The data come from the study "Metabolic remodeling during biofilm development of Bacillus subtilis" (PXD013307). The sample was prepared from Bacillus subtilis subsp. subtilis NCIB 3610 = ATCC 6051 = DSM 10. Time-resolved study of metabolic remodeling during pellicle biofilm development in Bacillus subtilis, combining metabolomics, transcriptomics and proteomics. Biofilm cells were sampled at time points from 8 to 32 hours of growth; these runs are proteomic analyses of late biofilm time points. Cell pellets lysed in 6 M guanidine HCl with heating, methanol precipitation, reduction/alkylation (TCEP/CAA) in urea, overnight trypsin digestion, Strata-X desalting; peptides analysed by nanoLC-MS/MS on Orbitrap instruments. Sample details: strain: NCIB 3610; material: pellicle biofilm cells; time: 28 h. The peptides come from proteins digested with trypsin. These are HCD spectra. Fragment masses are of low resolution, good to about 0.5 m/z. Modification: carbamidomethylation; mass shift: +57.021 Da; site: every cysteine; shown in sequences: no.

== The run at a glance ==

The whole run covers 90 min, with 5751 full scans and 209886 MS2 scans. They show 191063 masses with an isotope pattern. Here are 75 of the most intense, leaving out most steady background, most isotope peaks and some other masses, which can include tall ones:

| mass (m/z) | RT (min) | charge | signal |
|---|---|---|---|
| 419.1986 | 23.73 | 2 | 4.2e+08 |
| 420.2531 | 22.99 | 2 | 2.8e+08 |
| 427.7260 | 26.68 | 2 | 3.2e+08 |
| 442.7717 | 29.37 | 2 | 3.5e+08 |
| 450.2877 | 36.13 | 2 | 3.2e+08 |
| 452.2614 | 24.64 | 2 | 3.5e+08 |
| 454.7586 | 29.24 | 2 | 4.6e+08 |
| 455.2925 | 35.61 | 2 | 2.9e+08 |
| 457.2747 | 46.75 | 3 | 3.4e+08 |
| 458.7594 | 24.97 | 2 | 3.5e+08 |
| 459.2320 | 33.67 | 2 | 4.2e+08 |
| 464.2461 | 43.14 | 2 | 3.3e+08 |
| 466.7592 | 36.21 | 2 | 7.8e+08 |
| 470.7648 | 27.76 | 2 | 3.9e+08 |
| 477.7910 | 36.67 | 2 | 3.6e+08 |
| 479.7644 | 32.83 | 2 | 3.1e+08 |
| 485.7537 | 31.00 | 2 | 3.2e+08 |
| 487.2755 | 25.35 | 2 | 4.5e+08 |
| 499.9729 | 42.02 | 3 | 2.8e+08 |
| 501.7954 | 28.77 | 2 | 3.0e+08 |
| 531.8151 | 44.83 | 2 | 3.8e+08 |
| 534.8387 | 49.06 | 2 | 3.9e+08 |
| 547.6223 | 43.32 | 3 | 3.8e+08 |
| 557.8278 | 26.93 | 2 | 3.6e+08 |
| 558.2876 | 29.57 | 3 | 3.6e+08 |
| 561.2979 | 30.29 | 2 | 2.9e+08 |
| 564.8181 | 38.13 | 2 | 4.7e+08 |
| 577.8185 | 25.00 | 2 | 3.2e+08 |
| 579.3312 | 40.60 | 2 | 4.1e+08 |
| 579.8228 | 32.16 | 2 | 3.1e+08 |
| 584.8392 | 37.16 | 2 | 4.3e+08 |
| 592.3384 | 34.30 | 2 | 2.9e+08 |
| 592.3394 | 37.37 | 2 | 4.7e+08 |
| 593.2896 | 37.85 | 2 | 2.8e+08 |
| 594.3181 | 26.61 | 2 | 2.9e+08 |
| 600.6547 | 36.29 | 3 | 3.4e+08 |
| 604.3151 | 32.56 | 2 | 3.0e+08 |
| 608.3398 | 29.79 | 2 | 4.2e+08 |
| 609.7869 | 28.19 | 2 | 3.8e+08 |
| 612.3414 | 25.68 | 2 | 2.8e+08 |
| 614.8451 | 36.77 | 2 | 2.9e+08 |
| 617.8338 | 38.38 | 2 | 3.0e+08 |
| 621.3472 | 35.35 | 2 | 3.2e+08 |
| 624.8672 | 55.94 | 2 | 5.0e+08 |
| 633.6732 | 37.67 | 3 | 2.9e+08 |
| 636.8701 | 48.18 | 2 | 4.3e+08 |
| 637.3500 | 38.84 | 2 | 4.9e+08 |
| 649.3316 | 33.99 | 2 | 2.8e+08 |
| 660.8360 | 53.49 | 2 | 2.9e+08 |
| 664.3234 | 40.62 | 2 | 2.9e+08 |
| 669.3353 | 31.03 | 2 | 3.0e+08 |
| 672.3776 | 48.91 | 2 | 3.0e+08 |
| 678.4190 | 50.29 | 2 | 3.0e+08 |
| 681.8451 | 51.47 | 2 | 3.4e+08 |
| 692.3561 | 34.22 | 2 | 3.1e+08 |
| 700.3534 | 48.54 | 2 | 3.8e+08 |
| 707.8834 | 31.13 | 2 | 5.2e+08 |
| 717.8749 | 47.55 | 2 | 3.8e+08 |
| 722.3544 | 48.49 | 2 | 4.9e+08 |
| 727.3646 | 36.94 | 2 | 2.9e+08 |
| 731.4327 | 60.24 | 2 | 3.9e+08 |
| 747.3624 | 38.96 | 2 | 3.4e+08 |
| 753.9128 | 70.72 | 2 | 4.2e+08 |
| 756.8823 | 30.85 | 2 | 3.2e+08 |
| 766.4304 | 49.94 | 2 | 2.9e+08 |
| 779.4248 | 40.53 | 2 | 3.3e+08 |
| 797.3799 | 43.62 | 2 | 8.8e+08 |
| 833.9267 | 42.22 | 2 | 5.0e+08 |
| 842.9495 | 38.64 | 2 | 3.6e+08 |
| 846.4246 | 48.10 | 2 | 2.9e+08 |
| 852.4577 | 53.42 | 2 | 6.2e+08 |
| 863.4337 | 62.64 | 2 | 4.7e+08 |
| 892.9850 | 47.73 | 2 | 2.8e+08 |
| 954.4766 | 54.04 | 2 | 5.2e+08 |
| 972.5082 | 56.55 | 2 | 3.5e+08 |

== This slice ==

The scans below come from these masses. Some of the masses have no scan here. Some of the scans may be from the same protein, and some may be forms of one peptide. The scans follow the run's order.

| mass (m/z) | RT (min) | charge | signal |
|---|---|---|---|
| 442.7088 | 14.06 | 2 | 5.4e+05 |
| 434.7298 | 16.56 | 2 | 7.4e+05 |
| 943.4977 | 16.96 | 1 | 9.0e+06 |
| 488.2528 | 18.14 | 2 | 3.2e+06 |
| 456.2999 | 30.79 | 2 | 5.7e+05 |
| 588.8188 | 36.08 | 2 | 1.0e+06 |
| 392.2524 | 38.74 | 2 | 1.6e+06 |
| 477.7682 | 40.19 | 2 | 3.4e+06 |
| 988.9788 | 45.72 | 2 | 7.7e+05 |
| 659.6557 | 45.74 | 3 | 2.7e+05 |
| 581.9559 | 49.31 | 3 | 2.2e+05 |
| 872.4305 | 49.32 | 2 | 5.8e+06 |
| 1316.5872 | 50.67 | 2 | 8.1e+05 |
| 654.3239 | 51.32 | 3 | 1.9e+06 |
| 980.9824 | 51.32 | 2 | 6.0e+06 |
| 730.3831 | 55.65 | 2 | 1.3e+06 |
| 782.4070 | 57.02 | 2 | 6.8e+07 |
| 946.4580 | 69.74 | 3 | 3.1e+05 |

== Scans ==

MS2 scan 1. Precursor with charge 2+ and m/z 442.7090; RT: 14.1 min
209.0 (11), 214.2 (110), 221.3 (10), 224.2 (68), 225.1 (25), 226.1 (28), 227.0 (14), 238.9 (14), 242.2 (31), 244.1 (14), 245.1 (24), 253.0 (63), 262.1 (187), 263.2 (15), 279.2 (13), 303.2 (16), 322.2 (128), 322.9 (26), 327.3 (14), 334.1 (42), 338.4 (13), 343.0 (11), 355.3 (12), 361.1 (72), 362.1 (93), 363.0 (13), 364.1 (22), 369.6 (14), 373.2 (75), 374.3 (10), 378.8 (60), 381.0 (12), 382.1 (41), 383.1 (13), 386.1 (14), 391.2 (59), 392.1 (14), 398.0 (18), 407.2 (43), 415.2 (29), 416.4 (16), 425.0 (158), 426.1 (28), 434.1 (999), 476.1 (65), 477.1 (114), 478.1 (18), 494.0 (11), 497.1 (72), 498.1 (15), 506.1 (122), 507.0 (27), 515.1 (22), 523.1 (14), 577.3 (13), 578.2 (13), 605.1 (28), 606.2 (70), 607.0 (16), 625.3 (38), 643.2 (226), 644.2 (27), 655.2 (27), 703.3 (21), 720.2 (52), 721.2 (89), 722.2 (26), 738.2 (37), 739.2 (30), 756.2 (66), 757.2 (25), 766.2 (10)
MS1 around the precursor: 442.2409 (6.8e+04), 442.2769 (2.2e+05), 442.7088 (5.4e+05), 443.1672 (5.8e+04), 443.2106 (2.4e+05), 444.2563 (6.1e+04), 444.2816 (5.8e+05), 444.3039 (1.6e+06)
Best hit: QLHDEDK
ID confidence: almost certain, 99%
From: TPR repeat-containing protein YpiA (ypiA, P54389)
Assigned peaks: 262.1: y2 | 391.2: y3 | 506.1: y4 | 643.2: y5 | 322.2: y5²⁺ | 242.2: b2 | 738.2: b6 | 245.1: y2-NH3 | 373.2: y3-H2O | 625.3: y5-H2O | 224.2: b2-H2O | 361.1: b3-H2O | 362.1: b3-NH3 | 476.1: b4-H2O | 477.1: b4-NH3 | 605.1: b5-H2O | 606.2: b5-NH3 | 720.2: b6-H2O | 721.2: b6-NH3 | 214.2: a2 | 434.1: p-H2O²⁺ | 363.0: b3-NH3+i | 374.3: y3-H2O+i | 392.1: y3+i | 478.1: b4-NH3+i | 507.0: y4+i | 607.0: b5-NH3+i | 644.2: y5+i | 722.2: b6-NH3+i

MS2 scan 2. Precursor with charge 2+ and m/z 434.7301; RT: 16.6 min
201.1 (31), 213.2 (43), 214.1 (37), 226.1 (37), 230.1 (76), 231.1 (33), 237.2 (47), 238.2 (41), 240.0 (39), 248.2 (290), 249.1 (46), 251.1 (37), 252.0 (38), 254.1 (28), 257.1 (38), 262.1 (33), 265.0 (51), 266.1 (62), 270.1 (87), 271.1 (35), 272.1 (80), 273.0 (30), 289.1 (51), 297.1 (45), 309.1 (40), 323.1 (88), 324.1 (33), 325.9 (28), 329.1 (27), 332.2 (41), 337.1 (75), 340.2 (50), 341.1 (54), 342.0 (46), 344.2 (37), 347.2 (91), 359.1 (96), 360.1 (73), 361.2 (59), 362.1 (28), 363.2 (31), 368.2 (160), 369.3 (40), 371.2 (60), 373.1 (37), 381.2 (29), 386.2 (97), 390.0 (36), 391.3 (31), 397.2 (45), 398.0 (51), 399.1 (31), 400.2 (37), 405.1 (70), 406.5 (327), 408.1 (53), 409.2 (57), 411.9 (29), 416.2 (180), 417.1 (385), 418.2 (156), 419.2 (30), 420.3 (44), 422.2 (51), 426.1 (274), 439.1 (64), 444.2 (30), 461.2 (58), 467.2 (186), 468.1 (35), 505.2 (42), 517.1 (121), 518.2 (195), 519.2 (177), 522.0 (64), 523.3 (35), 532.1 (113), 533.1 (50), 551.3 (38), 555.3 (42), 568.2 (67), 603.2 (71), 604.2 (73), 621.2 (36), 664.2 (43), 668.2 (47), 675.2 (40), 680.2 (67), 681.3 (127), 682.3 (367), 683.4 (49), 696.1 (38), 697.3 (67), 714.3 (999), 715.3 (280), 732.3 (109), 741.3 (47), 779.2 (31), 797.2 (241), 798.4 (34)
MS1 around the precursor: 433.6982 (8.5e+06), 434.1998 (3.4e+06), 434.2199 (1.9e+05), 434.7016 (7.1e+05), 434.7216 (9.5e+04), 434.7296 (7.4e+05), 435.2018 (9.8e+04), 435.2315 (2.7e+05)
Best hit: no confident match

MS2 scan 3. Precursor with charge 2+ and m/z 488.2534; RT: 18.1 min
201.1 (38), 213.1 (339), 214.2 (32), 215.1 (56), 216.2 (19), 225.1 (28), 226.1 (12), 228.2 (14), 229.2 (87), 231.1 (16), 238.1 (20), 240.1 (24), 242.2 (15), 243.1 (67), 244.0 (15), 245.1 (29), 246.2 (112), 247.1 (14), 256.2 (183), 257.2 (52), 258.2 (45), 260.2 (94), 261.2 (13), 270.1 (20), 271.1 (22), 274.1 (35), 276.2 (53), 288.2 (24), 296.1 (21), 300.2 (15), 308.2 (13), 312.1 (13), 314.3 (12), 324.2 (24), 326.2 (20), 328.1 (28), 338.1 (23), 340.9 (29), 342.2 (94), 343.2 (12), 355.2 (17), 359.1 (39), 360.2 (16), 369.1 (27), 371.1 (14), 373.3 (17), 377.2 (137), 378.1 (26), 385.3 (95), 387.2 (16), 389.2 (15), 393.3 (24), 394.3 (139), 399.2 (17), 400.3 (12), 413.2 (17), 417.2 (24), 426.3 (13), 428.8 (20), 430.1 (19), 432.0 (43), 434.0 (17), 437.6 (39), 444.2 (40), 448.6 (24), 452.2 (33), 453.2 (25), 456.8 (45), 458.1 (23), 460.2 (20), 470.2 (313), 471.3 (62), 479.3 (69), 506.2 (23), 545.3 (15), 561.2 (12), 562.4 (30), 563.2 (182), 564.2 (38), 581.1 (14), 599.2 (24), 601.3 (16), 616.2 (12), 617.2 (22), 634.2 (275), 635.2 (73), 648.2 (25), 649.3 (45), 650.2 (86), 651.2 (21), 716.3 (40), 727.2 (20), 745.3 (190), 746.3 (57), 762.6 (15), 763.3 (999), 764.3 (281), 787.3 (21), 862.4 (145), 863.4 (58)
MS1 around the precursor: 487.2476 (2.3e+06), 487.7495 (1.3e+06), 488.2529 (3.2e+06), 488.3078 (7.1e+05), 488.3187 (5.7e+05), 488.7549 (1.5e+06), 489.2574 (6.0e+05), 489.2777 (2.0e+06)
Best hit: LVEAGETEK
ID confidence: almost certain, 99%
From: TPR repeat-containing protein YpiA (ypiA, P54389)
Assigned peaks: 276.2: y2 | 377.2: y3 | 506.2: y4 | 563.2: y5 | 634.2: y6 | 763.3: y7 | 862.4: y8 | 213.1: b2 | 342.2: b3 | 470.2: b5 | 599.2: b6 | 359.1: y3-H2O | 617.2: y6-NH3 | 745.3: y7-H2O | 324.2: b3-H2O | 452.2: b5-H2O | 378.1: y3+i | 471.3: b5+i | 564.2: y5+i | 635.2: y6+i | 764.3: y7+i | 863.4: y8+i

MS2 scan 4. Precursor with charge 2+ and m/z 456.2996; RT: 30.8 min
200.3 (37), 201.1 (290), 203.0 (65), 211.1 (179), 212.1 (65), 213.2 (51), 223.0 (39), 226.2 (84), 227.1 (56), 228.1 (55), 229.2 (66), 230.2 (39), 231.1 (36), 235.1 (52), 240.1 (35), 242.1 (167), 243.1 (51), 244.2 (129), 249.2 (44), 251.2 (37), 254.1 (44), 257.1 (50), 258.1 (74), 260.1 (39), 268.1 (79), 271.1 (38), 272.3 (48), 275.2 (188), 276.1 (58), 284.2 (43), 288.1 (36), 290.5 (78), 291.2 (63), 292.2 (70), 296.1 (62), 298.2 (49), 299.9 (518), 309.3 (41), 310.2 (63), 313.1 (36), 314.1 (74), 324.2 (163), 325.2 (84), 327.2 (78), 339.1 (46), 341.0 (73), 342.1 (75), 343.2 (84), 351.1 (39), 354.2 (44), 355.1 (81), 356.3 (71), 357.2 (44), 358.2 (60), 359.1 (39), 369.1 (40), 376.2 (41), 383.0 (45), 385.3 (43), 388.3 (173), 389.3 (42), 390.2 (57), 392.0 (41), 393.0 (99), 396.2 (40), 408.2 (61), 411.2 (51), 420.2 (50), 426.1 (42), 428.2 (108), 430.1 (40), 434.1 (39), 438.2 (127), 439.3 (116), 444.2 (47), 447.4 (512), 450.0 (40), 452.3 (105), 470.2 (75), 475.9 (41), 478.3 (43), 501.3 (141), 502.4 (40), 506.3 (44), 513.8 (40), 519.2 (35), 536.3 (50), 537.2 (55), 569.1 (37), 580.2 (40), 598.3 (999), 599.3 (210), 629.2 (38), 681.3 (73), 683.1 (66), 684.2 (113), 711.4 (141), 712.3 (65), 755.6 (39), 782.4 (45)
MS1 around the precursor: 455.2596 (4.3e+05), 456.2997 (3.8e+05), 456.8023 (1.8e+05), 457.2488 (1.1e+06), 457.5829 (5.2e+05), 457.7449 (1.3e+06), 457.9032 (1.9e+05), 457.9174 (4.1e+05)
Best hit: EALPLLKK
ID confidence: almost certain, 99%
From: TPR repeat-containing protein YpiA (ypiA, P54389)
Assigned peaks: 275.2: y2 | 388.3: y3 | 501.3: y4 | 598.3: y5 | 299.9: y5²⁺ | 711.4: y6 | 201.1: b2 | 314.1: b3 | 411.2: b4 | 296.1: b3-H2O | 447.4: p-H2O²⁺ | 389.3: y3+i | 502.4: y4+i | 599.3: y5+i | 712.3: y6+i

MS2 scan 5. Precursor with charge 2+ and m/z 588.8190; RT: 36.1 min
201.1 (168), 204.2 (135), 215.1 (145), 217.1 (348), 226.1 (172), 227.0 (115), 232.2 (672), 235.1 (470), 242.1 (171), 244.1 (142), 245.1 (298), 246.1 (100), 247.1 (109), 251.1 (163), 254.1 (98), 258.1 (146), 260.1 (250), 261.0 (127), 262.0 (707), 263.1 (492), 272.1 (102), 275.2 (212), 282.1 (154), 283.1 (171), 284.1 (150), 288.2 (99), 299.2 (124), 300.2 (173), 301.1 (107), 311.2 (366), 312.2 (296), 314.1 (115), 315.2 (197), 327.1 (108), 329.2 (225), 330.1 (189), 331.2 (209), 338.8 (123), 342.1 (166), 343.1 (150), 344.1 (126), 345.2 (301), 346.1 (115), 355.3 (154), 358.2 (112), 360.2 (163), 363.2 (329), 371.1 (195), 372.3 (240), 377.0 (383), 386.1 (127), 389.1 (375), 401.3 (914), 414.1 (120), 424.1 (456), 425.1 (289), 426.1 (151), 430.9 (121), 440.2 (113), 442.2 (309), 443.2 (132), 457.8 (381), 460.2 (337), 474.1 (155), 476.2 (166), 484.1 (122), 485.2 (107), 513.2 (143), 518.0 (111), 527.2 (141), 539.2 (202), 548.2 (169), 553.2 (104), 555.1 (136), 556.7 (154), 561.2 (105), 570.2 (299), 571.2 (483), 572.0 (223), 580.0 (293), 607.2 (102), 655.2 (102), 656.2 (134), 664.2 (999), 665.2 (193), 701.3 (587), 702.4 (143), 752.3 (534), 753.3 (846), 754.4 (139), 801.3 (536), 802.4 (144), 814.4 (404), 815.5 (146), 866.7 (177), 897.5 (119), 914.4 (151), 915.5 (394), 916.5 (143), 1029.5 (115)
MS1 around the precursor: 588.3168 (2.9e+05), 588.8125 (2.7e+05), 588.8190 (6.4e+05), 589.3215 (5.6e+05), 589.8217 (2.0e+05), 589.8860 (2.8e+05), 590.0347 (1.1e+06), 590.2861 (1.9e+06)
Best hit: M[Oxidation]NTLIQEAIK
ID confidence: almost certain, 99%
From: TPR repeat-containing protein YpiA (ypiA, P54389)
Assigned peaks: 260.1: y2 | 331.2: y3 | 460.2: y4 | 701.3: y6 | 814.4: y7 | 915.5: y8 | 1029.5: y9 | 262.0: b2 | 476.2: b4 | 242.1: y2-H2O | 314.1: y3-NH3 | 897.5: y8-H2O | 571.2: b5-H2O or y5-NH3 | 580.0: p-H2O²⁺ | 702.4: y6+i | 815.5: y7+i | 916.5: y8+i

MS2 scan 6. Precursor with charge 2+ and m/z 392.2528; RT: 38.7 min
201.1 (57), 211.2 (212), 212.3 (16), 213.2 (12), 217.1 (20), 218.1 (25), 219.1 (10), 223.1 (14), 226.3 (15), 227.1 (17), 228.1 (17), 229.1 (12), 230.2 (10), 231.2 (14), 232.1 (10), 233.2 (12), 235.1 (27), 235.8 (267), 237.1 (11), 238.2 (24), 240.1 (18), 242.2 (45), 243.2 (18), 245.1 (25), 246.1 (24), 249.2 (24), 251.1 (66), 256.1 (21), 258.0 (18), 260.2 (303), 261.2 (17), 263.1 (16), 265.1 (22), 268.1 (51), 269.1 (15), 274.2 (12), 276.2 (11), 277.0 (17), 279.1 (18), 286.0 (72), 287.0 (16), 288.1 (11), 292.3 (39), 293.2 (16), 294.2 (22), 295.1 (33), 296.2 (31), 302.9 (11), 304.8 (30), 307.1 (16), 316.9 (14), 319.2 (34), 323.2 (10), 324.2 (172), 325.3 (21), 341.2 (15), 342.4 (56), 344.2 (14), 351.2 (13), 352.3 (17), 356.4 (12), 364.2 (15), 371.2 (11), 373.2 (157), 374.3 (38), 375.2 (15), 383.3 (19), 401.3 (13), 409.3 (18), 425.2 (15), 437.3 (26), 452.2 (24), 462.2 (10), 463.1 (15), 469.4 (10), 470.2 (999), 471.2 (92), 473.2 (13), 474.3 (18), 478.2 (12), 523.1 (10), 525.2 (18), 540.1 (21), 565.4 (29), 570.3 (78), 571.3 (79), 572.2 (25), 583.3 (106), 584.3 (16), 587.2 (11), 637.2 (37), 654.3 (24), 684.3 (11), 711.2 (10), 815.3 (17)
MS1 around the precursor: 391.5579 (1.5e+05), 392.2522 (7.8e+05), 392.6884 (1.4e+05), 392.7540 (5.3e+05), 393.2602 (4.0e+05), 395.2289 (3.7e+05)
Against scan 4, the neutral mass is about 128.09 Da lighter. Shared peaks include that scan's b2. Moved by the same mass, divided by the ion's charge: that scan's y3 to 260.2 (y2 here), y4 to 373.2 (y3 here), y5 to 470.2 (y4 here), y5²⁺ to 235.8 (y4²⁺ here), y6 to 583.3 (y5 here).
Best hit: EALPLLK
ID confidence: almost certain, 99%
From: TPR repeat-containing protein YpiA (ypiA, P54389)
Assigned peaks: 260.2: y2 | 373.2: y3 | 470.2: y4 | 235.8: y4²⁺ | 583.3: y5 | 292.3: y5²⁺ | 654.3: y6 | 201.1: b2 | 242.2: y2-H2O | 374.3: y3+i | 471.2: y4+i | 584.3: y5+i

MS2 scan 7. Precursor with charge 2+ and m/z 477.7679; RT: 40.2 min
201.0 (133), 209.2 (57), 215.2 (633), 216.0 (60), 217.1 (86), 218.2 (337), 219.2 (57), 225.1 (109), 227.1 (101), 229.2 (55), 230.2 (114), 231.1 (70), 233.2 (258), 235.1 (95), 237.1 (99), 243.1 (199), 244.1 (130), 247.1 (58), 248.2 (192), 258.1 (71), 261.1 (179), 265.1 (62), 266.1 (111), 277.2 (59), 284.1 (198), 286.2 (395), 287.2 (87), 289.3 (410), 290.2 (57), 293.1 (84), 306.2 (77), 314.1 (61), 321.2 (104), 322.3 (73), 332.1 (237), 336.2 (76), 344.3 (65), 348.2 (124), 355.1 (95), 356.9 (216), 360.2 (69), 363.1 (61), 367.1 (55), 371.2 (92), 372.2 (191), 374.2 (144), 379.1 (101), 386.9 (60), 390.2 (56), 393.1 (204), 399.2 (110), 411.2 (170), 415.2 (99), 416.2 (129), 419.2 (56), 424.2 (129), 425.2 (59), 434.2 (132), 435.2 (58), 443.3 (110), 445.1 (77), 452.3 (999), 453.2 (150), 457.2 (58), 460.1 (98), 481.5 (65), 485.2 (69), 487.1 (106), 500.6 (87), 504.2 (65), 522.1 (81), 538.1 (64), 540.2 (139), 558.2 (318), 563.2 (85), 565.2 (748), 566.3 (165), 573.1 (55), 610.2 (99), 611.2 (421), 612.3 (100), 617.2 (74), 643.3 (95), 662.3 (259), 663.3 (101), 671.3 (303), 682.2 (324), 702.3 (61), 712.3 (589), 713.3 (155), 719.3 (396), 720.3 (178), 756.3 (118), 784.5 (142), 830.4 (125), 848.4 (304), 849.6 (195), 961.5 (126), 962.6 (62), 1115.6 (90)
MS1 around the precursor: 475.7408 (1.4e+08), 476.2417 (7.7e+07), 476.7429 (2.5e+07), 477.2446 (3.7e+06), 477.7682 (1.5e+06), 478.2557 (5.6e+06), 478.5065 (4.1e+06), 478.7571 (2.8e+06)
Best hit: ELFLYAAK
ID confidence: highly likely, 85%
From: TPR repeat-containing protein YpiA (ypiA, P54389)
Assigned peaks: 218.2: y2 | 289.3: y3 | 452.3: y4 | 565.2: y5 | 712.3: y6 | 356.9: y6²⁺ | 243.1: b2 | 390.2: b3 | 225.1: b2-H2O | 372.2: b3-H2O | 485.2: b4-H2O | 719.3: b6-H2O | 215.2: a2 | 453.2: y4+i | 566.3: y5+i | 713.3: y6+i | 720.3: b6-H2O+i

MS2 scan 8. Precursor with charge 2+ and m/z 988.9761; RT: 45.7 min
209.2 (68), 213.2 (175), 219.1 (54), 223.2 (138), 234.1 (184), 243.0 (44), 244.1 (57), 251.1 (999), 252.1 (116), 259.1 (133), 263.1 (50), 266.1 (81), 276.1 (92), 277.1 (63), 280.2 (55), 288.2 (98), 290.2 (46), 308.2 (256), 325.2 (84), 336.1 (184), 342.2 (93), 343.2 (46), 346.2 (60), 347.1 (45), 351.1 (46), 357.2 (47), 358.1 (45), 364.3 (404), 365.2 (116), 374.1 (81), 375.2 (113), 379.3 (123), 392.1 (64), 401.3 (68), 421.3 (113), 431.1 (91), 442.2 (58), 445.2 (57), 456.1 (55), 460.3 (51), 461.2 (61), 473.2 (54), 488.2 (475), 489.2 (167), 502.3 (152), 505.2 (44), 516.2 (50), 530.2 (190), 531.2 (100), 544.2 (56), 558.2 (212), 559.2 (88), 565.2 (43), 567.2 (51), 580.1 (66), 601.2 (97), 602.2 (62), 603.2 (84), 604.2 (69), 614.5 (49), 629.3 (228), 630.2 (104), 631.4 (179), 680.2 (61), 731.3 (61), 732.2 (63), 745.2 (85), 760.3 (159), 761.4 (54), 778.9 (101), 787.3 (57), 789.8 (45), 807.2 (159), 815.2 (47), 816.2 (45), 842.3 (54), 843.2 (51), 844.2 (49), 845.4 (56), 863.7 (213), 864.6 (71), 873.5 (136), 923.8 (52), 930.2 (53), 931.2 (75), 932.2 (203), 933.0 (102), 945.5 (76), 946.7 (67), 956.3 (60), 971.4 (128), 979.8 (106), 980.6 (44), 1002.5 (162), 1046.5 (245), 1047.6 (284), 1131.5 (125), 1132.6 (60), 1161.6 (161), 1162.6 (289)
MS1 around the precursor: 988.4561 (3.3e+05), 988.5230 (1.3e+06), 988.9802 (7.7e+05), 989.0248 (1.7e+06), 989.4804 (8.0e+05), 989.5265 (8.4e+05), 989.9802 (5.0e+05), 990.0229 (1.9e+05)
Best hit: VLEM[Oxidation]DGANEELEETILR
ID confidence: almost certain, 99%
From: TPR repeat-containing protein YpiA (ypiA, P54389)
Assigned peaks: 288.2: y2 | 401.3: y3 | 502.3: y4 | 631.4: y5 | 760.3: y6 | 873.5: y7 | 1002.5: y8 | 1131.5: y9 | 213.2: b2 | 342.2: b3 | 489.2: b4 | 732.2: b7 | 461.2: a4 | 979.8: p-H2O²⁺ | 761.4: y6+i | 1132.6: y9+i

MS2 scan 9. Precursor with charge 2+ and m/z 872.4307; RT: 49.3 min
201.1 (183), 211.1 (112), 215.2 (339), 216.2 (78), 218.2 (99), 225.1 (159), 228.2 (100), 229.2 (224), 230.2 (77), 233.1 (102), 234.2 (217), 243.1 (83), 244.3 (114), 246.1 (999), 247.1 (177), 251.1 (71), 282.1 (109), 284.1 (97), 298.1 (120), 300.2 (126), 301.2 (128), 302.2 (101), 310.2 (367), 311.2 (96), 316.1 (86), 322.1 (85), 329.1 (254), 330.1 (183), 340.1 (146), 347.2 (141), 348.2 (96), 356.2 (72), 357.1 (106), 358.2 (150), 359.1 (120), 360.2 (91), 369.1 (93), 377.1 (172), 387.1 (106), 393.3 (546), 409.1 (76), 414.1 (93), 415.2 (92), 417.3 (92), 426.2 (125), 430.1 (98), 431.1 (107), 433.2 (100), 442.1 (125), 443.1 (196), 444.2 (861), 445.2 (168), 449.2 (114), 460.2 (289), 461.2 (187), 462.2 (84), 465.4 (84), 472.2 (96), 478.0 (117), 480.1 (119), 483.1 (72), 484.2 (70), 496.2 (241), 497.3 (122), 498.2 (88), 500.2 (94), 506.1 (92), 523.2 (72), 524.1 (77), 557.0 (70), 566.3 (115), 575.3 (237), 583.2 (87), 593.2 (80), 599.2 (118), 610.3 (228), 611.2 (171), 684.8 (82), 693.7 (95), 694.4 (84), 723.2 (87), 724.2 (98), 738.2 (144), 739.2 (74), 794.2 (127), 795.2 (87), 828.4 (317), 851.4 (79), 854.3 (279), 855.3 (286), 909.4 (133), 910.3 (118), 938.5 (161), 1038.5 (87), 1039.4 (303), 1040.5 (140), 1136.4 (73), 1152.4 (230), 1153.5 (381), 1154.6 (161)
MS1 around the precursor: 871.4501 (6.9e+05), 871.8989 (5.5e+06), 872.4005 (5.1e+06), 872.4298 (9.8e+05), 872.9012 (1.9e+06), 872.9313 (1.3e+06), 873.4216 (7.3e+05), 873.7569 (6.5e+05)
Best hit: ELDPSYTSLYMPLSK
ID confidence: almost certain, 99%
From: TPR repeat-containing protein YpiA (ypiA, P54389)
Assigned peaks: 234.2: y2 | 347.2: y3 | 444.2: y4 | 575.3: y5 | 738.2: y6 | 851.4: y7 | 938.5: y8 | 1039.4: y9 | 243.1: b2 | 358.2: b3 | 225.1: b2-H2O | 340.1: b3-H2O | 524.1: b5-H2O | 215.2: a2 | 426.2: y7²⁺ or y4-H2O | 445.2: y4+i | 739.2: y6+i | 1040.5: y9+i

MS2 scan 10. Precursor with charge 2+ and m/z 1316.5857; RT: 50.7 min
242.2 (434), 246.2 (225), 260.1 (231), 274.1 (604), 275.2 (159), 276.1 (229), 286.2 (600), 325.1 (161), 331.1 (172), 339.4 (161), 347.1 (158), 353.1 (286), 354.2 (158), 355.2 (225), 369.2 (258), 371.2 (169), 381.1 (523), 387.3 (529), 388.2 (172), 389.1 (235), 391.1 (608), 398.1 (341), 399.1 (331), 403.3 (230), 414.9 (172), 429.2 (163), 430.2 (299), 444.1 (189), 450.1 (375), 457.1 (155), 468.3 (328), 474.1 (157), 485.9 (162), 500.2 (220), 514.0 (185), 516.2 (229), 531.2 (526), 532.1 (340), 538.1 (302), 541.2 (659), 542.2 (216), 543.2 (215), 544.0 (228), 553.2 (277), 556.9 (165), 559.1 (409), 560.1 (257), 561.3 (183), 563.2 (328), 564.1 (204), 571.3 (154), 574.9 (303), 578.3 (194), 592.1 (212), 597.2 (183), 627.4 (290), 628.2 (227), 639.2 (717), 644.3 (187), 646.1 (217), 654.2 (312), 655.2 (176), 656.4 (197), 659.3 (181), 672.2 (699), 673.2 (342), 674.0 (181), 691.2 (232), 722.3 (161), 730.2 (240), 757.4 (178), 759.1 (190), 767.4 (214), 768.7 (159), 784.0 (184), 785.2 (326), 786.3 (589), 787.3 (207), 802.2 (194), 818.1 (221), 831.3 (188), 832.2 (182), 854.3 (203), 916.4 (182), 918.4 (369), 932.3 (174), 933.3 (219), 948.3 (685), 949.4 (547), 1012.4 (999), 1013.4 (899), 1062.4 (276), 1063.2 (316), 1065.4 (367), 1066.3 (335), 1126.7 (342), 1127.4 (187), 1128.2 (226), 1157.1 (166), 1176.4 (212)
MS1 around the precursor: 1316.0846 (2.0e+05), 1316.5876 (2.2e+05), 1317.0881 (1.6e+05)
Best hit: not identified

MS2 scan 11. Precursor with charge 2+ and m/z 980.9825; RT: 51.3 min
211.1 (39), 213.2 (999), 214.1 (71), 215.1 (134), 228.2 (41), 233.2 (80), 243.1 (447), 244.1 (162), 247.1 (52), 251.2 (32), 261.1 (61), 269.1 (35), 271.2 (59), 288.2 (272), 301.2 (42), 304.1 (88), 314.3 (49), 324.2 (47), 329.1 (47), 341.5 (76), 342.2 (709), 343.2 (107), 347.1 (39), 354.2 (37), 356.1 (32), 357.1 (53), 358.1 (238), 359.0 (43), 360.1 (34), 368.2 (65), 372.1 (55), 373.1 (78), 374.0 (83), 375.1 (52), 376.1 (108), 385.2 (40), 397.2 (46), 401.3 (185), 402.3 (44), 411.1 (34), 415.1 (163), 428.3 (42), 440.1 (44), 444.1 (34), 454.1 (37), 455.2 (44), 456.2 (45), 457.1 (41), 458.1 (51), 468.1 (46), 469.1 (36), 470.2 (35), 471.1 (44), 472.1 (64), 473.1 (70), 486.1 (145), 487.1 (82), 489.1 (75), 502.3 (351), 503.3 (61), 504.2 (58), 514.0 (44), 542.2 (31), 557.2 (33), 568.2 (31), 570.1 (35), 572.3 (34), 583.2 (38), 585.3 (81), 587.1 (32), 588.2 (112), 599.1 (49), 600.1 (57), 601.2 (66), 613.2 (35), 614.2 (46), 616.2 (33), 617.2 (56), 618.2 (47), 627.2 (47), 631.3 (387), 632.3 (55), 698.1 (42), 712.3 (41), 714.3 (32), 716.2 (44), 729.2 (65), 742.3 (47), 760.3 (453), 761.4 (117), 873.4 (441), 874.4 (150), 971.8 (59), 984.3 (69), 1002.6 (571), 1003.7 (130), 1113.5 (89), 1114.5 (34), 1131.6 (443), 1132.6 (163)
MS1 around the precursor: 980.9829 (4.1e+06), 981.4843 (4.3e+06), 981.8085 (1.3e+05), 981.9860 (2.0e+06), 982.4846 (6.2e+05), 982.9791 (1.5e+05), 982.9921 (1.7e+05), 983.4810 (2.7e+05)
Compared with scan 8, the neutral mass is about 15.99 Da lighter. The peaks in common include scan 8's y2, y3, y4, y5, y6, y7, y8 and y9. Shifted by that mass: scan 8's b4 to 473.1, b7 to 716.2.
Best hit: VLEMDGANEELEETILR
ID confidence: almost certain, 99%
From: TPR repeat-containing protein YpiA (ypiA, P54389)
Assigned peaks: 288.2: y2 | 401.3: y3 | 502.3: y4 | 631.3: y5 | 760.3: y6 | 873.4: y7 | 1002.6: y8 | 1131.6: y9 | 213.2: b2 | 342.2: b3 | 473.1: b4 | 588.2: b5 | 716.2: b7 | 271.2: y2-NH3 | 1113.5: y9-H2O | 324.2: b3-H2O | 455.2: b4-H2O | 627.2: b6-H2O | 314.3: a3 | 617.2: a6 | 402.3: y3+i | 503.3: y4+i | 632.3: y5+i | 761.4: y6+i | 874.4: y7+i | 1003.7: y8+i | 1132.6: y9+i

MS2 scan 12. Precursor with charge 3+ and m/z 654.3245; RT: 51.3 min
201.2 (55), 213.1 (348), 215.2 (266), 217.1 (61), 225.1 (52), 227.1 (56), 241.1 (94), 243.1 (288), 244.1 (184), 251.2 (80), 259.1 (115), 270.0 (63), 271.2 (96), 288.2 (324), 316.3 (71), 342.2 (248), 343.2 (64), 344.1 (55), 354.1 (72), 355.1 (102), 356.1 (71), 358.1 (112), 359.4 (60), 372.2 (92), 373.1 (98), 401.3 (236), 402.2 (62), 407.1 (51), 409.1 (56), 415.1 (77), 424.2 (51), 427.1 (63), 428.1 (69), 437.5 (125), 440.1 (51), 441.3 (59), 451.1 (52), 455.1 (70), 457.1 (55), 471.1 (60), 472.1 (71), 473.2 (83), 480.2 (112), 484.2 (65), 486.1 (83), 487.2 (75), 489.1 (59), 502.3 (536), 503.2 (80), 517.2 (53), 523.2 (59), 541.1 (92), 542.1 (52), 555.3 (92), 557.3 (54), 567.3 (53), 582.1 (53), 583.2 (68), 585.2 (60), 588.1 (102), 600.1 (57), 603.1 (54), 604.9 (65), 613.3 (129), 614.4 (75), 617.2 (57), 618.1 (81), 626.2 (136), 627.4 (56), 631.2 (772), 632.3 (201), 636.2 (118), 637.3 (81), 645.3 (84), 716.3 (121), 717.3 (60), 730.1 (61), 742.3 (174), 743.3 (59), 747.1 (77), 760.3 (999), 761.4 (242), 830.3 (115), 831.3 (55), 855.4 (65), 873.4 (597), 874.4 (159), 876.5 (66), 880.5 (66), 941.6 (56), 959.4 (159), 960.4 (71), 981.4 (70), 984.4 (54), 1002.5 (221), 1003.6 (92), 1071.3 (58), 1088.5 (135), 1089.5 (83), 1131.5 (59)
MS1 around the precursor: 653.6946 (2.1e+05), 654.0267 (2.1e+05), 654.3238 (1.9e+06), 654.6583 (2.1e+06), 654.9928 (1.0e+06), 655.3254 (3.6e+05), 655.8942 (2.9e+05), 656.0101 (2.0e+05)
Same neutral mass as scan 11, at another charge and at about the same time. The peaks in common include scan 11's y2, y3, y4, y5, y6, y7, y8 and y9.
Best hit: VLEMDGANEELEETILR
ID confidence: almost certain, 99%
From: TPR repeat-containing protein YpiA (ypiA, P54389)
Assigned peaks: 288.2: y2 | 401.3: y3 | 502.3: y4 | 631.2: y5 | 760.3: y6 | 873.4: y7 | 437.5: y7²⁺ | 1002.5: y8 | 1131.5: y9 | 213.1: b2 | 342.2: b3 | 473.2: b4 | 645.3: b6 | 716.3: b7 | 830.3: b8 | 959.4: b9 | 480.2: b9²⁺ | 1088.5: b10 | 271.2: y2-NH3 | 402.2: y3+i | 503.2: y4+i | 632.3: y5+i | 717.3: b7+i | 761.4: y6+i | 831.3: b8+i | 874.4: y7+i | 960.4: b9+i | 1003.6: y8+i | 1089.5: b10+i

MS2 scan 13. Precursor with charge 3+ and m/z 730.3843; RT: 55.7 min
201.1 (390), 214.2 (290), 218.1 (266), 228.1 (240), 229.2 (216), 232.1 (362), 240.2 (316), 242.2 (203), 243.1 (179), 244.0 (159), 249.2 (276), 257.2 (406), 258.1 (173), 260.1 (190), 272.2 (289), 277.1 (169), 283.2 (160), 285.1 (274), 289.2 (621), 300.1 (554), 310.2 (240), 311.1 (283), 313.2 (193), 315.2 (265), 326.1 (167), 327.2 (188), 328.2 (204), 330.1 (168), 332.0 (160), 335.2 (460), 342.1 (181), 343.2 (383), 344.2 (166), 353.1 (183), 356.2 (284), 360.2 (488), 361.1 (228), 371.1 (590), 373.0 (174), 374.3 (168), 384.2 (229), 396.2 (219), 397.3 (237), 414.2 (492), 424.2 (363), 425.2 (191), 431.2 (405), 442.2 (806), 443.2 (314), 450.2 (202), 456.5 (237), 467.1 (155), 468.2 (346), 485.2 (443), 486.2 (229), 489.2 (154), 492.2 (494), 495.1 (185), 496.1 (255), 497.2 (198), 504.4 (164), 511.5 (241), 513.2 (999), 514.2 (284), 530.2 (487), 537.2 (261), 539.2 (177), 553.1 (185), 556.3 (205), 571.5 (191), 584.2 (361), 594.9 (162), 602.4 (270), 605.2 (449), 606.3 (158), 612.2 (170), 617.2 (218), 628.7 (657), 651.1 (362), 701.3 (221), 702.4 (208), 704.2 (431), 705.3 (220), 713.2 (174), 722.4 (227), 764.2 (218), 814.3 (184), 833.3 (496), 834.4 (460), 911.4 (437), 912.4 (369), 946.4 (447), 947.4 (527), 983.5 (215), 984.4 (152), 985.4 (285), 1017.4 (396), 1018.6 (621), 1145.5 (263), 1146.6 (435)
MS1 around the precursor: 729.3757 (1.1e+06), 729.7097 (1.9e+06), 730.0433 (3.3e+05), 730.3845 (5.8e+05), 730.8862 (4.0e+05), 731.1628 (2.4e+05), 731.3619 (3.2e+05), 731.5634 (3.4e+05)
Best hit: unidentified

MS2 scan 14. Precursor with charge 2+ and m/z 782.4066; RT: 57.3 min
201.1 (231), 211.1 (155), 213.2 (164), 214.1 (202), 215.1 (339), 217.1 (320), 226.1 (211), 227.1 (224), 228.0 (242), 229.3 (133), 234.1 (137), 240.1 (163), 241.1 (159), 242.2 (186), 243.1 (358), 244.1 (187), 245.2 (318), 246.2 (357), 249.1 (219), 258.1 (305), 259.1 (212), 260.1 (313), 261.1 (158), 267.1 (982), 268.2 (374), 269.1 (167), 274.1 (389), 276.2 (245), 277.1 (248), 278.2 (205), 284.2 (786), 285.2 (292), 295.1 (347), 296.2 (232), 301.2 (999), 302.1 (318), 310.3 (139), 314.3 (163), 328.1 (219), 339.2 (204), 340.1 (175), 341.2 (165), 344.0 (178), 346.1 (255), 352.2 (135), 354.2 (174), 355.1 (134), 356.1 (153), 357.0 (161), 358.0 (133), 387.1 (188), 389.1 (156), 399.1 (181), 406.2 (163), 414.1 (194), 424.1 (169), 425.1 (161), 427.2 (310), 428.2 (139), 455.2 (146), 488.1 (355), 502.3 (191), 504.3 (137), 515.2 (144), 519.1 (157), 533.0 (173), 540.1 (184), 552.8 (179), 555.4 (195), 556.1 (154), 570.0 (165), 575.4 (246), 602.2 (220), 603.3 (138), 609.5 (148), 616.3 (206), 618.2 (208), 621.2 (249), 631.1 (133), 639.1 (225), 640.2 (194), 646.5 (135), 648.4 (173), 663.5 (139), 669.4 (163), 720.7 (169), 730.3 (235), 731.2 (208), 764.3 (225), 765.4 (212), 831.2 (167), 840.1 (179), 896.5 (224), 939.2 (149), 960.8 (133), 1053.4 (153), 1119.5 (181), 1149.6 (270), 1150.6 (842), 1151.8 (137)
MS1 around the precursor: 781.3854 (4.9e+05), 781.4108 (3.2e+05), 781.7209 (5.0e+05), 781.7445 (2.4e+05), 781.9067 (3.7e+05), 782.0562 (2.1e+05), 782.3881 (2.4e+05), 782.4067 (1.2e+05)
Best hit: no confident match

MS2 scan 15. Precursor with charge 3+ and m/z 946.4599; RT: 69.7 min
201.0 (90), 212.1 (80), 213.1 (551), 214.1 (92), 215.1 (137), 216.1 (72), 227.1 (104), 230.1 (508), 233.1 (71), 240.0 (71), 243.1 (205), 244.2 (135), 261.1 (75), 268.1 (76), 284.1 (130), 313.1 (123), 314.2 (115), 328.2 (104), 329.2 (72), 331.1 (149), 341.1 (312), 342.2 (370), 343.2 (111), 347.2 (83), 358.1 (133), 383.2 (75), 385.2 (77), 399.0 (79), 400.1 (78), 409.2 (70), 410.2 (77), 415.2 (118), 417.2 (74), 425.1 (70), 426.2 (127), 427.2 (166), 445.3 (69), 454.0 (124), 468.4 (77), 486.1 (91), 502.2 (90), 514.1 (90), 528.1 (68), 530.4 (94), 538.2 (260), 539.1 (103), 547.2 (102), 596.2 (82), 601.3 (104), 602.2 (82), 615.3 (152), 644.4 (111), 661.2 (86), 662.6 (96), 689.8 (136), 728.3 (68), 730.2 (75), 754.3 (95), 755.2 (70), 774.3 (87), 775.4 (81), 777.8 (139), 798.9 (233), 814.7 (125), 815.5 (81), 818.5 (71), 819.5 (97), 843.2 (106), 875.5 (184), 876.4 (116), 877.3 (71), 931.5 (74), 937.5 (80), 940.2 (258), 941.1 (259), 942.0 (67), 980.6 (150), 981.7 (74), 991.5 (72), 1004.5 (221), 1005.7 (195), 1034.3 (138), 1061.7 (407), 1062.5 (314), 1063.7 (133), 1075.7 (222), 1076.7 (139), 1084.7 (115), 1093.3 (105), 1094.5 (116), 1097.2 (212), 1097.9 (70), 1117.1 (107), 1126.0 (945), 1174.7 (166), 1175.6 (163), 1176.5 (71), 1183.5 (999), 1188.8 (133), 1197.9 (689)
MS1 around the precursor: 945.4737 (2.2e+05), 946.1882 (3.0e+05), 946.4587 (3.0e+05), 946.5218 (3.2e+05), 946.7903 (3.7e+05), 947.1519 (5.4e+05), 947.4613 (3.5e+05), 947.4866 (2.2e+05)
Compared with scan 12, the neutral mass is about 876.41 Da heavier. Recurring here: that scan's b2 and b3. Shifted by that mass, divided by the ion's charge: scan 12's y7²⁺ to 875.5 (y14²⁺ here).
Best hit: VLEMDGANEELEETILRIEDEFSR
ID confidence: almost certain, 99%
From: TPR repeat-containing protein YpiA (ypiA, P54389)
Assigned peaks: 409.2: y3 | 538.2: y4 | 754.3: y12²⁺ | 875.5: y14²⁺ | 940.2: y15²⁺ | 1004.5: y16²⁺ | 1061.7: y17²⁺ | 1097.2: y18²⁺ | 1126.0: y19²⁺ | 213.1: b2 | 342.2: b3 | 730.2: b13²⁺ | 1093.3: b19²⁺ | 1183.5: y20²⁺ or b11-H2O | 539.1: y4+i

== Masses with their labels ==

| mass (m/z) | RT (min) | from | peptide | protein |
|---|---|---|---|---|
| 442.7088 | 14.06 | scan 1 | QLHDEDK | ypiA |
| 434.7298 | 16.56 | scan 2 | unlabelled | - |
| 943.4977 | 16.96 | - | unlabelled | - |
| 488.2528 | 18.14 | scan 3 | LVEAGETEK | ypiA |
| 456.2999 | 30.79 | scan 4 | EALPLLKK | ypiA |
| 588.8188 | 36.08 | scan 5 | M[Oxidation]NTLIQEAIK | ypiA |
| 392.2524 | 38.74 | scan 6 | EALPLLK | ypiA |
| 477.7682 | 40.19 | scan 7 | ELFLYAAK | ypiA |
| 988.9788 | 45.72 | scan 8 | VLEM[Oxidation]DGANEELEETILR | ypiA |
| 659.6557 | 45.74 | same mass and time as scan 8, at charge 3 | VLEM[Oxidation]DGANEELEETILR | ypiA |
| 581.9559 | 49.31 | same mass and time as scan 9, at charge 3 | ELDPSYTSLYMPLSK | ypiA |
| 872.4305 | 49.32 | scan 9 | ELDPSYTSLYMPLSK | ypiA |
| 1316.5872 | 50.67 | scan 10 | unlabelled | - |
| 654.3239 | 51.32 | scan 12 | VLEMDGANEELEETILR | ypiA |
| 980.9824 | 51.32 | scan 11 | VLEMDGANEELEETILR | ypiA |
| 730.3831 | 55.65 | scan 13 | unlabelled | - |
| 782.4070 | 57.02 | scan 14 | unlabelled | - |
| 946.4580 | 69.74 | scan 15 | VLEMDGANEELEETILRIEDEFSR | ypiA |

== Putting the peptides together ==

- Scans 1, 3, 4, 5, 6, 7, 8, 9, 11, 12 and 15: 9 peptides of TPR repeat-containing protein YpiA (ypiA, P54389). These scans cover residues 1-19, 30-36, 232-246, 273-280 and 392-423 of its 423 residues.